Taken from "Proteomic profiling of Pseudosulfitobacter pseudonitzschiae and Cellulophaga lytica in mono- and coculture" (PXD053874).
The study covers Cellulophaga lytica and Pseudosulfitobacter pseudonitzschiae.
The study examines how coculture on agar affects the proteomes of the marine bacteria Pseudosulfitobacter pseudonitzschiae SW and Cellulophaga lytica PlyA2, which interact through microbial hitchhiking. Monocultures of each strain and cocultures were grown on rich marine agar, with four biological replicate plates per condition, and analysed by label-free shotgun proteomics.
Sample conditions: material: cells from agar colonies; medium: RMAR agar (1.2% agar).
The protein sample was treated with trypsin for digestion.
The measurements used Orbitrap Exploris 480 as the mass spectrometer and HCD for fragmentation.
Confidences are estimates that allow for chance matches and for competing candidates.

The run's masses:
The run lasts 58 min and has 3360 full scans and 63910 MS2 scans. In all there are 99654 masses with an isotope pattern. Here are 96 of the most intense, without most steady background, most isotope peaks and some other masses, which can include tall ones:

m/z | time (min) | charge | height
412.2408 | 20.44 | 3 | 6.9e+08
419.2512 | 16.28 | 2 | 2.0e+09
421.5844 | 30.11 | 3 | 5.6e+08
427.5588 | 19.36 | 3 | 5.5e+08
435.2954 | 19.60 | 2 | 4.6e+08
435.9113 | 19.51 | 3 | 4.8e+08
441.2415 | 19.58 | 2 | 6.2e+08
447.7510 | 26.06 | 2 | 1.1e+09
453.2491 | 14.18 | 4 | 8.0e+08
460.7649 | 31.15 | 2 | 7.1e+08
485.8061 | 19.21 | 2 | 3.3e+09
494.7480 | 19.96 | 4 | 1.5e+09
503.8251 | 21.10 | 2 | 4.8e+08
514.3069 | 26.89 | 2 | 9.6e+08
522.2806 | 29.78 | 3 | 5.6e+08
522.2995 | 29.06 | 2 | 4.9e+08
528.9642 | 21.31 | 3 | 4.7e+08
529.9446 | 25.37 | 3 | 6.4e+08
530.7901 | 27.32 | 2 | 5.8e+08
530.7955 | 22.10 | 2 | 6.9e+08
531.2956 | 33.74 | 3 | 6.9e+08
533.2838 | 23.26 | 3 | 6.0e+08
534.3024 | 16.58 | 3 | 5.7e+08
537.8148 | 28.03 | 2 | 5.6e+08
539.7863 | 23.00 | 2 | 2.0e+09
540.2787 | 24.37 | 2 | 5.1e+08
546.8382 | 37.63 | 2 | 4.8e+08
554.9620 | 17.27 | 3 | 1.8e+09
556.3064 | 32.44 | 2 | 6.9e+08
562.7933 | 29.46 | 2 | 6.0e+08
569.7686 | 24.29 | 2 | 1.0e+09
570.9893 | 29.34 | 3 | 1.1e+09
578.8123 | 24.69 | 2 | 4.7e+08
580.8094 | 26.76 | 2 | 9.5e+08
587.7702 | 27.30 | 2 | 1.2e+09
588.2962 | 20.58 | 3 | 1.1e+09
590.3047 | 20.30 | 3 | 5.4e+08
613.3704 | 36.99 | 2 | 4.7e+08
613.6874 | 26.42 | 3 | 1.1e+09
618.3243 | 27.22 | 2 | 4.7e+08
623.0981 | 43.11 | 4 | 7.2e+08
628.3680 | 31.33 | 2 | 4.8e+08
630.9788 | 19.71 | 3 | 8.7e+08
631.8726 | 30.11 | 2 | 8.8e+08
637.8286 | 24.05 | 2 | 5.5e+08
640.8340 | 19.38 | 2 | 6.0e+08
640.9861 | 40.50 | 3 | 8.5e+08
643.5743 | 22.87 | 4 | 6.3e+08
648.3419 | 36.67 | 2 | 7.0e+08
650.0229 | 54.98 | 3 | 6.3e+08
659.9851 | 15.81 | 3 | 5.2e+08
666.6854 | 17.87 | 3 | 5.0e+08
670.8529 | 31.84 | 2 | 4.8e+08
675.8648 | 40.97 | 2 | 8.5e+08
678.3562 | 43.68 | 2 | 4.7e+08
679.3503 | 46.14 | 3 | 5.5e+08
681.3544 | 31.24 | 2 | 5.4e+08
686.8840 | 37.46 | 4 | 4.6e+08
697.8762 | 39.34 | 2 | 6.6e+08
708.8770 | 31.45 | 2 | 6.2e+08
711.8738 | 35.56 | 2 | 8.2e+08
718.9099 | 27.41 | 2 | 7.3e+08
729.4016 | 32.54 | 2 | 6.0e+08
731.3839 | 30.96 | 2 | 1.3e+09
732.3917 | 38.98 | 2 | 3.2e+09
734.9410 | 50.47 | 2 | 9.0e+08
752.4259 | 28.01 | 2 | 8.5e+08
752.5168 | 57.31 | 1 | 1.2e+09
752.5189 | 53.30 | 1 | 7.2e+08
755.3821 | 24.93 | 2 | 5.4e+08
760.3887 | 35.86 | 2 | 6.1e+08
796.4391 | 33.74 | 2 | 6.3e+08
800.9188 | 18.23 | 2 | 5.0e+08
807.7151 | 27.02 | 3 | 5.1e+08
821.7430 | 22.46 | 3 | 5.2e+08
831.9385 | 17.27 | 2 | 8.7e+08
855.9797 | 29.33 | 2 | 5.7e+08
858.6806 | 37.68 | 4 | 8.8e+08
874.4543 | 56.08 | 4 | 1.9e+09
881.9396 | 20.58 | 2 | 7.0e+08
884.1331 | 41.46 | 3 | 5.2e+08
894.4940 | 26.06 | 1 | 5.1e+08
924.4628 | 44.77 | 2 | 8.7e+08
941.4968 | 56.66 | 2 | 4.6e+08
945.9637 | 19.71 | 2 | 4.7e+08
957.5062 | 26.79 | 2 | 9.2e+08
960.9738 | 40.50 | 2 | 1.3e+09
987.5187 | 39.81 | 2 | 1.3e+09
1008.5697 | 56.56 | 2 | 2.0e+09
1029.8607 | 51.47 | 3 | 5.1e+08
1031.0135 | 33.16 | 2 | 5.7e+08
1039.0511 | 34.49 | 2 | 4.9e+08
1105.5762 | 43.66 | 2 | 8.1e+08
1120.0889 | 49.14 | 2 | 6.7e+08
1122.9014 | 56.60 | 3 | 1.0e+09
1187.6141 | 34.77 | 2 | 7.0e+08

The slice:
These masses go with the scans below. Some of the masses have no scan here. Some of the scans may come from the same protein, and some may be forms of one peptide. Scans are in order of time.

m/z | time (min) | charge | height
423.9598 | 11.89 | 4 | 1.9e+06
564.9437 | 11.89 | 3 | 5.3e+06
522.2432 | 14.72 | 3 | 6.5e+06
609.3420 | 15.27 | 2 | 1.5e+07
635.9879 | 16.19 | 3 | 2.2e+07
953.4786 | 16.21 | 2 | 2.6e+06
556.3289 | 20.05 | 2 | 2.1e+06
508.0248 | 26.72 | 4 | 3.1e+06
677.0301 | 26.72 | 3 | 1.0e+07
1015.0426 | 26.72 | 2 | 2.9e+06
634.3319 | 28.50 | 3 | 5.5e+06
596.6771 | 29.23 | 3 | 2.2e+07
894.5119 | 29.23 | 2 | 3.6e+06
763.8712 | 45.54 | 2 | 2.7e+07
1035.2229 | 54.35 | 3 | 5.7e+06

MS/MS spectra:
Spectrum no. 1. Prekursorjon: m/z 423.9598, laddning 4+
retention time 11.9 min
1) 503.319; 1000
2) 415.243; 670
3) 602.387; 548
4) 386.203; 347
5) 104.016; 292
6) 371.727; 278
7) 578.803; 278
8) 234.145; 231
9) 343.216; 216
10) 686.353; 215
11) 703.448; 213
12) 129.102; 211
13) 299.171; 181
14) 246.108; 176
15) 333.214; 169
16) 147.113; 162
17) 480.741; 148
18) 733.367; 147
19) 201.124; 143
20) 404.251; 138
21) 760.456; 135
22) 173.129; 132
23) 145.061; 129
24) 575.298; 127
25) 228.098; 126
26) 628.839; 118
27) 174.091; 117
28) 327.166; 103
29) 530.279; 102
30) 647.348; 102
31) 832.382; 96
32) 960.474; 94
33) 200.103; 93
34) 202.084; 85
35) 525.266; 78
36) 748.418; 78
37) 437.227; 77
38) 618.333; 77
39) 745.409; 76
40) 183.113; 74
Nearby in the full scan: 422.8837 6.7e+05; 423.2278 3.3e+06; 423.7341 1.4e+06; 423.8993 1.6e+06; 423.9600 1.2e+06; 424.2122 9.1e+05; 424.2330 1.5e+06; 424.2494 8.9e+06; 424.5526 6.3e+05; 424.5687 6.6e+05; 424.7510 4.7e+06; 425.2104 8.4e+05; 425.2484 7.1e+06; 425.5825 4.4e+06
Ion assignments: y(1) 147.113; y(5) 647.348; y(7)^2+ 437.227; y(10)^2+ 628.839; y(11)^2+ 686.353; y(1)-H2O 129.102
Top candidate: C[+71.0371]FDQRVPEETNRK, probability 0.90
Protein: UDP-N-acetylglucosamine 2-epimerase (Celly_2636, F0R9V8)
Probably co-isolated: SGTVGIVSK, charge 2, m/z 424.25; its peaks: b(2) 145.061; y(2) 234.145; b(3) 246.108; y(3) 333.214; y(5) 503.319; y(6) 602.387; y(8) 760.456

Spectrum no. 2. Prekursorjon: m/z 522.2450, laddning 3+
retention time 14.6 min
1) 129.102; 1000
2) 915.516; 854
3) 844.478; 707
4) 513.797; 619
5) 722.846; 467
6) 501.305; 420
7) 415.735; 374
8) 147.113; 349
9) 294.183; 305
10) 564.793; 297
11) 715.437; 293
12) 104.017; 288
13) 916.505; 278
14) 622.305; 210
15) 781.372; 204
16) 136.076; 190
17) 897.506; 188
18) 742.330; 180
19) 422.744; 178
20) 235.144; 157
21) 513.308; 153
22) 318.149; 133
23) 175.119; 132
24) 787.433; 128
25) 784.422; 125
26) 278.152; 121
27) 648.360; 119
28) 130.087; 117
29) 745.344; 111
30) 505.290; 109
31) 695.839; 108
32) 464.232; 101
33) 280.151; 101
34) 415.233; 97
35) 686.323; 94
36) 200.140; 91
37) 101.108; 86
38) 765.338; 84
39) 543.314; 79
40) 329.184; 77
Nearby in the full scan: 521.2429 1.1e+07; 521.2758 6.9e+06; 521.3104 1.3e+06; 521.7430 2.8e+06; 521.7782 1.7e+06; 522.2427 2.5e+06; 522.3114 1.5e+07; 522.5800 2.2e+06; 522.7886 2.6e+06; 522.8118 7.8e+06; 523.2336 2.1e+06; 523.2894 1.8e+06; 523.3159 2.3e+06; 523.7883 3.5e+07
Ion assignments: y(1) 175.119; y(6) 745.344; y(9)^2+ 564.793; y(10)^2+ 622.305; y(11)^2+ 695.839; y(11)^3+ 464.232
Top candidate: C[+71.0371]FDQRVPEETNR, probability 0.90
Protein: UDP-N-acetylglucosamine 2-epimerase (Celly_2636, F0R9V8)
Probably co-isolated: KAETLPSGLK, charge 2, m/z 522.31; its peaks: y(1) 147.113; b(2) 200.140; b(3) 329.184; y(5) 501.305; b(5) 543.314; y(7) 715.437; b(8) 784.422; y(8) 844.478; b(9) 897.506; y(9) 915.516

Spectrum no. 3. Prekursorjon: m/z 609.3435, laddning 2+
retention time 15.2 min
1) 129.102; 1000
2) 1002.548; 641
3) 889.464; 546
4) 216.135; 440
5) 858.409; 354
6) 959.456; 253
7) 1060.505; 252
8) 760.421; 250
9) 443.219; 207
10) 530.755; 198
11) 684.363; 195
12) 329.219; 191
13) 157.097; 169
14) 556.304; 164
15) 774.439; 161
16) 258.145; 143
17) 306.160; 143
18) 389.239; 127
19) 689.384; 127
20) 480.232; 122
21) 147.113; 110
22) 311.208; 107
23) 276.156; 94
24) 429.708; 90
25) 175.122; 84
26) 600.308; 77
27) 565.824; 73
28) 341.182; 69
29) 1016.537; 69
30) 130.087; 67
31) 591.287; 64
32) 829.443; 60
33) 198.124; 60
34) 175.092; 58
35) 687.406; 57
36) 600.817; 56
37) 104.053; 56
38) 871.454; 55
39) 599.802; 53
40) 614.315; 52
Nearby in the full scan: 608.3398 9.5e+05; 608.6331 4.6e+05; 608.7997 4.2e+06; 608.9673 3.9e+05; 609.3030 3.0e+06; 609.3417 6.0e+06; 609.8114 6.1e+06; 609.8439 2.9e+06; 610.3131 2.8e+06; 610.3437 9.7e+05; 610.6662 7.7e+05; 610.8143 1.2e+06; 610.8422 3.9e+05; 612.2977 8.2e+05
Ion assignments: y(1) 147.113; y(2) 276.156; y(3) 389.239; y(6) 689.384; y(7) 760.421; y(8) 889.464; y(9) 1002.548; y(10)^2+ 565.824; b(2) 216.135; b(3) 329.219; b(8) 829.443; y(1)-H2O 129.102; y(1)-NH3 130.087; y(2)-H2O 258.145; y(8)-H2O 871.454; b(2)-H2O 198.124; b(3)-H2O 311.208
Top candidate: SKIEASNVLEK, probability 0.99
Protein: UDP-N-acetylglucosamine 2-epimerase (Celly_2636, F0R9V8)

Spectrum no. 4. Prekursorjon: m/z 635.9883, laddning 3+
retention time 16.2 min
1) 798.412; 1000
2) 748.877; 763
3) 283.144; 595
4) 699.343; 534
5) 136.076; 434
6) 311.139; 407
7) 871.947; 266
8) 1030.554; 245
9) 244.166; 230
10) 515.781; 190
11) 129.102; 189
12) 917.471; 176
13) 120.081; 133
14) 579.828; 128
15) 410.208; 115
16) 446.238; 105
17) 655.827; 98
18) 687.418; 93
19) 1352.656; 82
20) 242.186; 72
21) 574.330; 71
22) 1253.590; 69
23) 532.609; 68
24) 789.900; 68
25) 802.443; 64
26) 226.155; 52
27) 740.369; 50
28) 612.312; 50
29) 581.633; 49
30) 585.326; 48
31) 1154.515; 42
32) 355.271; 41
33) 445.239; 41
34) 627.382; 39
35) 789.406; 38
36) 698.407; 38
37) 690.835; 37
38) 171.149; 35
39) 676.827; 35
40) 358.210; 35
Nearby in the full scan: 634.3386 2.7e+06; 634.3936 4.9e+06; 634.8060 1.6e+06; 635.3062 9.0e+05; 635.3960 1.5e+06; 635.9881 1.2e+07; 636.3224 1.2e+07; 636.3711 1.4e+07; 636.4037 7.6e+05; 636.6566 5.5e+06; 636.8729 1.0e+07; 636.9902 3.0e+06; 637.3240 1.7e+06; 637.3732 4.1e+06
Ion assignments: y(2) 244.166; y(3) 358.210; y(4) 445.239; y(10)^2+ 612.312; y(11)^2+ 655.827; y(12)^2+ 699.343; y(13)^2+ 748.877; y(14)^2+ 798.412; y(14)^3+ 532.609; y(15)^2+ 871.947; y(15)^3+ 581.633; b(2) 311.139; b(3) 410.208; y(1)-H2O 129.102; y(2)-H2O 226.155; y(12)-NH3^2+ 690.835; y(13)-NH3^2+ 740.369; y(14)-H2O^2+ 789.406; y(14)-NH3^2+ 789.900; a(2) 283.144; imm F 120.081; imm Y 136.076
Top candidate: YFVVSSHREENISNPK, probability 0.99
Protein: UDP-N-acetylglucosamine 2-epimerase (Celly_2636, F0R9V8)
Probably co-isolated: LKIDDIKPSSR, charge 2, m/z 636.37; its peaks: b(2) 242.186; b(3) 355.271; y(4) 446.238; y(5) 574.330; b(5) 585.326; y(6) 687.418; b(6) 698.407; y(7) 802.443; y(8) 917.471; y(9) 1030.554

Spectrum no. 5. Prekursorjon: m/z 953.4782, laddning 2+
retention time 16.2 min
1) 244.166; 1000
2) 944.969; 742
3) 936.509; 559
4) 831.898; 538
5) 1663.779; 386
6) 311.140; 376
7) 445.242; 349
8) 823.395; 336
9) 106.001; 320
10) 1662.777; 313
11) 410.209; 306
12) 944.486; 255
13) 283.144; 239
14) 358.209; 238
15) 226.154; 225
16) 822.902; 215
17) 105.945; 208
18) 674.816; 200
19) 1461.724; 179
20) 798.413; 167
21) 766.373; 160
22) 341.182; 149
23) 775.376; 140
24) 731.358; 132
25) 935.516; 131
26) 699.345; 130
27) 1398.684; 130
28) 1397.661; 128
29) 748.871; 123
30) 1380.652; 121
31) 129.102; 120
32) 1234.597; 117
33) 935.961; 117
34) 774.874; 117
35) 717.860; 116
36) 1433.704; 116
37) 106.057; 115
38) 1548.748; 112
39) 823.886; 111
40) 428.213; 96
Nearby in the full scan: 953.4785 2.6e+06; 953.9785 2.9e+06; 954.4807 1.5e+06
The same neutral mass as scan 4, in a different charge state and at about the same time. Recurring here: scan 4's b(2), b(3), y(2), y(3), y(4), y(12)^2+, y(13)^2+ and y(14)^2+.
Ion assignments: y(2) 244.166; y(3) 358.209; y(4) 445.242; y(12) 1397.661; y(12)^2+ 699.345; y(13)^2+ 748.871; y(14)^2+ 798.413; b(2) 311.140; b(3) 410.209; b(10) 1234.597; b(11)^2+ 674.816; b(12) 1461.724; b(12)^2+ 731.358; b(13) 1548.748; b(13)^2+ 774.874; b(14) 1662.777; b(14)^2+ 831.898; y(1)-H2O 129.102; y(2)-H2O 226.154; y(3)-NH3 341.182; y(4)-NH3 428.213; y(12)-NH3 1380.652; b(13)-NH3^2+ 766.373; b(14)-H2O^2+ 822.902; b(14)-NH3^2+ 823.395; a(2) 283.144; precursor-H2O^2+ 944.486; precursor-NH3^2+ 944.969; b(13)^2+ 13C 775.376; b(14) 13C 1663.779
Top candidate: YFVVSSHREENISNPK, probability 0.99
Protein: UDP-N-acetylglucosamine 2-epimerase (Celly_2636, F0R9V8)

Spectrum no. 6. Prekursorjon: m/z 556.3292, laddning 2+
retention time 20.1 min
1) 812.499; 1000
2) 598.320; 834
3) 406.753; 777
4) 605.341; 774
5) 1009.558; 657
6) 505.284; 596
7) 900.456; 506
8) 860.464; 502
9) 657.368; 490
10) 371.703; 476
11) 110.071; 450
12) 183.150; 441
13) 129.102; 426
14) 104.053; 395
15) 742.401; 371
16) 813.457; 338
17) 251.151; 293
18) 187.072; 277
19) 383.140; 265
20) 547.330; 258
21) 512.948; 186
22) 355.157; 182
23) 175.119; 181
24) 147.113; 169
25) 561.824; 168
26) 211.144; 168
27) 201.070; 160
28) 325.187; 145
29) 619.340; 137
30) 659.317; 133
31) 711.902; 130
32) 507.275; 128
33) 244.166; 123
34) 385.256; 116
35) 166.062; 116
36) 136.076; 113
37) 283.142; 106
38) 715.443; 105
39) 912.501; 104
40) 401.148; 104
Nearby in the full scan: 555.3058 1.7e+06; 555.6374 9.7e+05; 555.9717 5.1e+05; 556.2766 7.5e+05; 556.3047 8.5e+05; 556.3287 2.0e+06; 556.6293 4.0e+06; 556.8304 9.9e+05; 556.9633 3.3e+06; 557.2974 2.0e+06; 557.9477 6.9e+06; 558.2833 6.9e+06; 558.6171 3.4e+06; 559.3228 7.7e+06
Ion assignments: y(1) 147.113; y(6) 715.443; y(7) 812.499; y(7)^2+ 406.753; b(2) 187.072; y(1)-H2O 129.102
Top candidate: EGLPADRIIK, probability 0.90
Protein: UDP-N-acetylglucosamine 2-epimerase (Celly_2636, F0R9V8)

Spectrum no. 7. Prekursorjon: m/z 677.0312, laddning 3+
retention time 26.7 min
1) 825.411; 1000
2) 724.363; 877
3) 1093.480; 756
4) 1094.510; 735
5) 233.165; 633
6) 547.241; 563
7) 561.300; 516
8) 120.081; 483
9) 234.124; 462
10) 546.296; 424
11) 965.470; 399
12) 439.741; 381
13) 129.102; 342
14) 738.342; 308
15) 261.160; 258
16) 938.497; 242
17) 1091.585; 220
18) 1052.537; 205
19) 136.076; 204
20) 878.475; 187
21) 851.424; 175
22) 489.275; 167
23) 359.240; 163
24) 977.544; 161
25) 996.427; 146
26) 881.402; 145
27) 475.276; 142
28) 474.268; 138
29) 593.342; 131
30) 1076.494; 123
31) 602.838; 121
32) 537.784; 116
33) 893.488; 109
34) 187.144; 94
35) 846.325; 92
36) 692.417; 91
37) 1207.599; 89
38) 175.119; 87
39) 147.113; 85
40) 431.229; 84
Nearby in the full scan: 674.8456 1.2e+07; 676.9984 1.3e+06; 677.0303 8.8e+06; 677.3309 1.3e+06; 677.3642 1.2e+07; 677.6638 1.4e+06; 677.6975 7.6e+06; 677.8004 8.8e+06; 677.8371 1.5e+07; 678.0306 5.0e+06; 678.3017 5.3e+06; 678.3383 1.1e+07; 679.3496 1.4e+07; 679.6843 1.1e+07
Ion assignments: y(1) 175.119; y(3) 359.240; y(4) 474.268; y(5) 561.300; y(6) 724.363; y(7) 825.411; y(8) 938.497; y(9) 1052.537; b(5) 593.342; b(8) 878.475; b(8)^2+ 439.741; b(9) 977.544; b(9)^2+ 489.275; b(10) 1091.585; b(10)^2+ 546.296; b(11)^2+ 602.838; b(8)-NH3^2+ 431.229; b(10)-NH3^2+ 537.784; imm Y 136.076
Top candidate: KIVDHVADVNLTYSDIAR, probability 0.99
Protein: UDP-N-acetylglucosamine 2-epimerase (Celly_2636, F0R9V8)

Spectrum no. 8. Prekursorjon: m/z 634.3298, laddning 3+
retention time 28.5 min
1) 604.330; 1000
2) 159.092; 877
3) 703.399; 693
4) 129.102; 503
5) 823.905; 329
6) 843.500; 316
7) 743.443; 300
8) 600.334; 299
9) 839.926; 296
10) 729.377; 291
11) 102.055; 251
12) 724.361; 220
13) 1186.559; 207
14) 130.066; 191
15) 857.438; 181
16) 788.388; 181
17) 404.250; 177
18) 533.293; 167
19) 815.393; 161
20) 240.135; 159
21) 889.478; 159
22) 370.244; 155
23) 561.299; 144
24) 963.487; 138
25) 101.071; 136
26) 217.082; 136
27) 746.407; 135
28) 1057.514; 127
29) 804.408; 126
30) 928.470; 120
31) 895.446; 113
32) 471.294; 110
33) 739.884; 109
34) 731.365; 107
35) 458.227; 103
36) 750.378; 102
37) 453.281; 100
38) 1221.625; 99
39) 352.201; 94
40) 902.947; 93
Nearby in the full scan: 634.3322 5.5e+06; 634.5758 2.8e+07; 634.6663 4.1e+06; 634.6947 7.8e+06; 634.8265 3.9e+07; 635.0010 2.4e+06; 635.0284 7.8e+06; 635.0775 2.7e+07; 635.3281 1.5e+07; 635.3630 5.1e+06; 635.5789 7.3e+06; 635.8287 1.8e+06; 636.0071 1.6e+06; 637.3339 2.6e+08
Against scan 7, the neutral mass is about 128.10 Da lighter. The peaks in common include scan 7's y(5) and y(6). Moved by the same mass: scan 7's b(8) to 750.378 (b(7) here), b(10) to 963.487 (b(9) here).
Ion assignments: y(5) 561.299; y(6) 724.361; b(7) 750.378; b(9) 963.487
Top candidate: IVDHVADVNLTYSDIAR, probability 0.80
Protein: UDP-N-acetylglucosamine 2-epimerase (Celly_2636, F0R9V8), if the peptide is right

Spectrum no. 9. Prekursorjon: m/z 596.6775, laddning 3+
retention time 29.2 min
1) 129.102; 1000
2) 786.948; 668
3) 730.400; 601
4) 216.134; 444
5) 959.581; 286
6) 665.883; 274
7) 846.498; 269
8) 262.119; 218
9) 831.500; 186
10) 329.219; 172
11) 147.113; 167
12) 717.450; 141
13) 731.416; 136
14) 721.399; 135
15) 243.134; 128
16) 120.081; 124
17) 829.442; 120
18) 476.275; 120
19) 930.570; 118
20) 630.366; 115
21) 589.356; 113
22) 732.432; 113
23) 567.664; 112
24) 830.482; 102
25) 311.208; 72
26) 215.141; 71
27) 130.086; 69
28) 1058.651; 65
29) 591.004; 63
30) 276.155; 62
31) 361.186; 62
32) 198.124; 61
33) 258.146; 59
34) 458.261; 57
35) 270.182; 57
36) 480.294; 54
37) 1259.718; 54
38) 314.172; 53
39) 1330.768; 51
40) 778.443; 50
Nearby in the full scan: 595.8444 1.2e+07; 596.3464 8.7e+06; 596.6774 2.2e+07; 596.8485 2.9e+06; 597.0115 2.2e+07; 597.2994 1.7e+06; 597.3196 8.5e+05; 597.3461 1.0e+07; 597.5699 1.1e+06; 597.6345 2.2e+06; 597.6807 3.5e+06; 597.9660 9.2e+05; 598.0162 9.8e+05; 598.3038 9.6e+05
Relative to scan 3, this peptide measures about 570.34 Da heavier. Shared peaks include that scan's b(2), b(3), b(8), y(1) and y(2). Shifted by that mass: scan 3's y(3) to 959.581 (y(8) here), y(6) to 1259.718 (y(11) here), y(7) to 1330.768 (y(12) here).
Ion assignments: y(1) 147.113; y(2) 276.155; y(4) 476.275; y(5) 589.356; y(6) 717.450; y(7) 846.498; y(8) 959.581; y(8)^2+ 480.294; y(9) 1058.651; y(11) 1259.718; y(11)^2+ 630.366; y(12) 1330.768; y(12)^2+ 665.883; y(13)^2+ 730.400; y(14)^2+ 786.948; y(15)^3+ 567.664; b(2) 216.134; b(3) 329.219; b(4) 458.261; b(8) 829.442; y(1)-H2O 129.102; y(1)-NH3 130.086; y(2)-H2O 258.146; y(13)-H2O^2+ 721.399; y(14)-NH3^2+ 778.443; b(2)-H2O 198.124; b(3)-H2O 311.208; precursor-NH3^3+ 591.004; internal IE-CO 215.141; internal IE 243.134; internal IEA 314.172
Top candidate: SKIEASNVLEKLSLEK, probability 0.99
Protein: UDP-N-acetylglucosamine 2-epimerase (Celly_2636, F0R9V8)

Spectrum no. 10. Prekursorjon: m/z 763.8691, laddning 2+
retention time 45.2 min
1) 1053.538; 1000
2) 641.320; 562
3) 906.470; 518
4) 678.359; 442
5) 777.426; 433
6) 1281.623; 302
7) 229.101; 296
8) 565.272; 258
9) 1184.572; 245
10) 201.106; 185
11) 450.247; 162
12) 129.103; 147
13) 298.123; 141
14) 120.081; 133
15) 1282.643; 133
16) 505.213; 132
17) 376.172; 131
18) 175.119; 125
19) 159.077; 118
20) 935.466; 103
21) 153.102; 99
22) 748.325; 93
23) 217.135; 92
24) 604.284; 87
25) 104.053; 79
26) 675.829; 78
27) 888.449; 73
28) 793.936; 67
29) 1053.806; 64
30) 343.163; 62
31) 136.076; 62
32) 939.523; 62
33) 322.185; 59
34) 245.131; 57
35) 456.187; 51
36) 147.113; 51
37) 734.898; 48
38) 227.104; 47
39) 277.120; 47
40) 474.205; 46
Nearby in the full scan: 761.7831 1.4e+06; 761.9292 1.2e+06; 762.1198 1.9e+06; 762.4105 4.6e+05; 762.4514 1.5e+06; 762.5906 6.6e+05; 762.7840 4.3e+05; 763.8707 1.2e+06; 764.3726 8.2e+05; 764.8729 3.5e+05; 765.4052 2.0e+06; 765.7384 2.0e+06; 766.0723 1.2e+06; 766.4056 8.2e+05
Ion assignments: y(1) 175.119; y(2) 322.185; y(3) 450.247; y(4) 565.272; y(5) 678.359; y(6) 777.426; y(7) 906.470; y(8) 1053.538; y(9) 1184.572; y(10) 1281.623; y(10)^2+ 641.320; b(2) 159.077; b(4) 343.163; b(5) 474.205; y(11)-H2O^2+ 675.829; b(5)-H2O 456.187; internal PM-CO 201.106; internal PM 229.101; internal FE 277.120; internal PMF 376.172; internal PMFE 505.213; internal PMFEV 604.284; imm M 104.053; imm F 120.081
Top candidate: TGSPMFEVLDQFR, probability 0.99
Protein: UDP-N-acetylglucosamine 2-epimerase (Celly_2636, F0R9V8)

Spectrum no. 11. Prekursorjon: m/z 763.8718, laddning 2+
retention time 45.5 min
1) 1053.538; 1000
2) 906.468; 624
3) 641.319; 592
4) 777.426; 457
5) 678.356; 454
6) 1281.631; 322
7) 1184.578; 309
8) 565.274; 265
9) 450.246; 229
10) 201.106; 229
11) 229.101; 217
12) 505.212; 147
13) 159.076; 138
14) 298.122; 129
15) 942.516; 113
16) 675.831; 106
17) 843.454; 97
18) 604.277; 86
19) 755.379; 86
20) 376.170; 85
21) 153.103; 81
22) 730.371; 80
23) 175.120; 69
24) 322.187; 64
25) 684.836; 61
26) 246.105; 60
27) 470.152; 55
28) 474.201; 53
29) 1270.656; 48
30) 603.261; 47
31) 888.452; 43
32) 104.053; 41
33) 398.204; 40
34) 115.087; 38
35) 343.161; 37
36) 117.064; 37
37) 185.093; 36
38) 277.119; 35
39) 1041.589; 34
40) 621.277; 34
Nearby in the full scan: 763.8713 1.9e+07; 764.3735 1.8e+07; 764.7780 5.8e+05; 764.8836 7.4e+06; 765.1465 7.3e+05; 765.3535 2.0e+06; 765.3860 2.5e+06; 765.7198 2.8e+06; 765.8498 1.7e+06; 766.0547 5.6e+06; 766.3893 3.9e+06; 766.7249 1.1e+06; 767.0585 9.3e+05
Same precursor as scan 10 and at about the same time. Shared peaks include that scan's y(4), y(5), y(6), y(7), y(8), y(9), y(10) and y(10)^2+.
Ion assignments: y(1) 175.120; y(2) 322.187; y(3) 450.246; y(4) 565.274; y(5) 678.356; y(6) 777.426; y(7) 906.468; y(8) 1053.538; y(9) 1184.578; y(10) 1281.631; y(10)^2+ 641.319; y(11)^2+ 684.836; b(2) 159.076; b(3) 246.105; b(4) 343.161; b(5) 474.201; y(7)-H2O 888.452; y(11)-H2O^2+ 675.831; b(6)-H2O 603.261; internal SP 185.093; internal PM-CO 201.106; internal PM 229.101; internal FE 277.119; internal PMF 376.170; internal PMFE 505.212; internal PMFEV 604.277; imm M 104.053
Top candidate: TGSPMFEVLDQFR, probability 0.99
Protein: UDP-N-acetylglucosamine 2-epimerase (Celly_2636, F0R9V8)

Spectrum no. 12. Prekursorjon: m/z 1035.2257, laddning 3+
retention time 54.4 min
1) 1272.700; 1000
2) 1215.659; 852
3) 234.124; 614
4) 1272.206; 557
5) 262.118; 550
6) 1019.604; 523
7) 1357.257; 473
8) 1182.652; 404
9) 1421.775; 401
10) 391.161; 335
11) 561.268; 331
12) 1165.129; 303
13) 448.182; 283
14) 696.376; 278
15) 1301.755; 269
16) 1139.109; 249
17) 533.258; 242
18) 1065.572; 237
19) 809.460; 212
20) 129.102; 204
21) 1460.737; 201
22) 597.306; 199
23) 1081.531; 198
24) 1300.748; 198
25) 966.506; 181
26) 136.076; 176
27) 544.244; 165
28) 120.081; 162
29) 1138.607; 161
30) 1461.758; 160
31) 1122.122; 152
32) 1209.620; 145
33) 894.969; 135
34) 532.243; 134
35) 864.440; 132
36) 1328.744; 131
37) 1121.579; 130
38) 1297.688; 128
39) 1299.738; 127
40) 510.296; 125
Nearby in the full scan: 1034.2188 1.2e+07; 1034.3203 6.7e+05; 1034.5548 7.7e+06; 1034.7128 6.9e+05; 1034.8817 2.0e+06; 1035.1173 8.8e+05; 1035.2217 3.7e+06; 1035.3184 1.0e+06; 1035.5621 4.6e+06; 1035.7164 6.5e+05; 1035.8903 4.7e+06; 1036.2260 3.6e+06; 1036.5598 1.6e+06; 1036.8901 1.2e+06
Ion assignments: y(5) 597.306; y(6) 696.376; y(7) 809.460; y(9) 1019.604; y(9)^2+ 510.296; y(10) 1182.652; y(11) 1297.688; y(12) 1460.737; y(15)^2+ 894.969; y(20)^2+ 1165.129; y(21)^2+ 1215.659; y(22)^2+ 1272.206; y(23)^2+ 1328.744; y(24)^2+ 1357.257; y(25)^2+ 1421.775; b(2) 262.118; b(3) 391.161; b(4) 448.182; b(5) 561.268; b(5)-NH3 544.244; b(20)-H2O^2+ 1139.109; a(2) 234.124; imm F 120.081; imm Y 136.076; y(22)^2+ 13C 1272.700
Top candidate: NFEGLITSLNLIAEKYDYPIIVSTHPR, probability 0.99
Protein: UDP-N-acetylglucosamine 2-epimerase (Celly_2636, F0R9V8)

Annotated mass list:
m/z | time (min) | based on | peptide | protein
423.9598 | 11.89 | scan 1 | C[+71.0371]FDQRVPEETNRK | UDP-N-acetylglucosamine 2-epimerase (F0R9V8)
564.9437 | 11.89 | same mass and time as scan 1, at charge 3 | C[+71.0371]FDQRVPEETNRK | UDP-N-acetylglucosamine 2-epimerase (F0R9V8)
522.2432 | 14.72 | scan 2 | C[+71.0371]FDQRVPEETNR | UDP-N-acetylglucosamine 2-epimerase (F0R9V8)
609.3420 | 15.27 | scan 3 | SKIEASNVLEK | UDP-N-acetylglucosamine 2-epimerase (F0R9V8)
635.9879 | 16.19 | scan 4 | YFVVSSHREENISNPK | UDP-N-acetylglucosamine 2-epimerase (F0R9V8)
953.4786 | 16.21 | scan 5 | YFVVSSHREENISNPK | UDP-N-acetylglucosamine 2-epimerase (F0R9V8)
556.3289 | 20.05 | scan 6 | EGLPADRIIK | UDP-N-acetylglucosamine 2-epimerase (F0R9V8)
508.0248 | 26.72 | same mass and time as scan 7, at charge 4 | KIVDHVADVNLTYSDIAR | UDP-N-acetylglucosamine 2-epimerase (F0R9V8)
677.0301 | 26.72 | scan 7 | KIVDHVADVNLTYSDIAR | UDP-N-acetylglucosamine 2-epimerase (F0R9V8)
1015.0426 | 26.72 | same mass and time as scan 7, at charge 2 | KIVDHVADVNLTYSDIAR | UDP-N-acetylglucosamine 2-epimerase (F0R9V8)
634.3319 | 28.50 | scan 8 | IVDHVADVNLTYSDIAR (uncertain) | UDP-N-acetylglucosamine 2-epimerase (F0R9V8), if the peptide is right
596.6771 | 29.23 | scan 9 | SKIEASNVLEKLSLEK | UDP-N-acetylglucosamine 2-epimerase (F0R9V8)
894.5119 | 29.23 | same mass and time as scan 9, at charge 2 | SKIEASNVLEKLSLEK | UDP-N-acetylglucosamine 2-epimerase (F0R9V8)
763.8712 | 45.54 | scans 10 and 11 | TGSPMFEVLDQFR | UDP-N-acetylglucosamine 2-epimerase (F0R9V8)
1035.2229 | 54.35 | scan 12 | NFEGLITSLNLIAEKYDYPIIVSTHPR | UDP-N-acetylglucosamine 2-epimerase (F0R9V8)

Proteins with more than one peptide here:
- Scans 1, 2, 3, 4, 5, 6, 7, 9, 10, 11 and 12: 9 peptides of UDP-N-acetylglucosamine 2-epimerase (Celly_2636, F0R9V8). These scans cover residues 125-154, 160-198 and 201-243 of its 377 residues. Scan 8 may belong here too.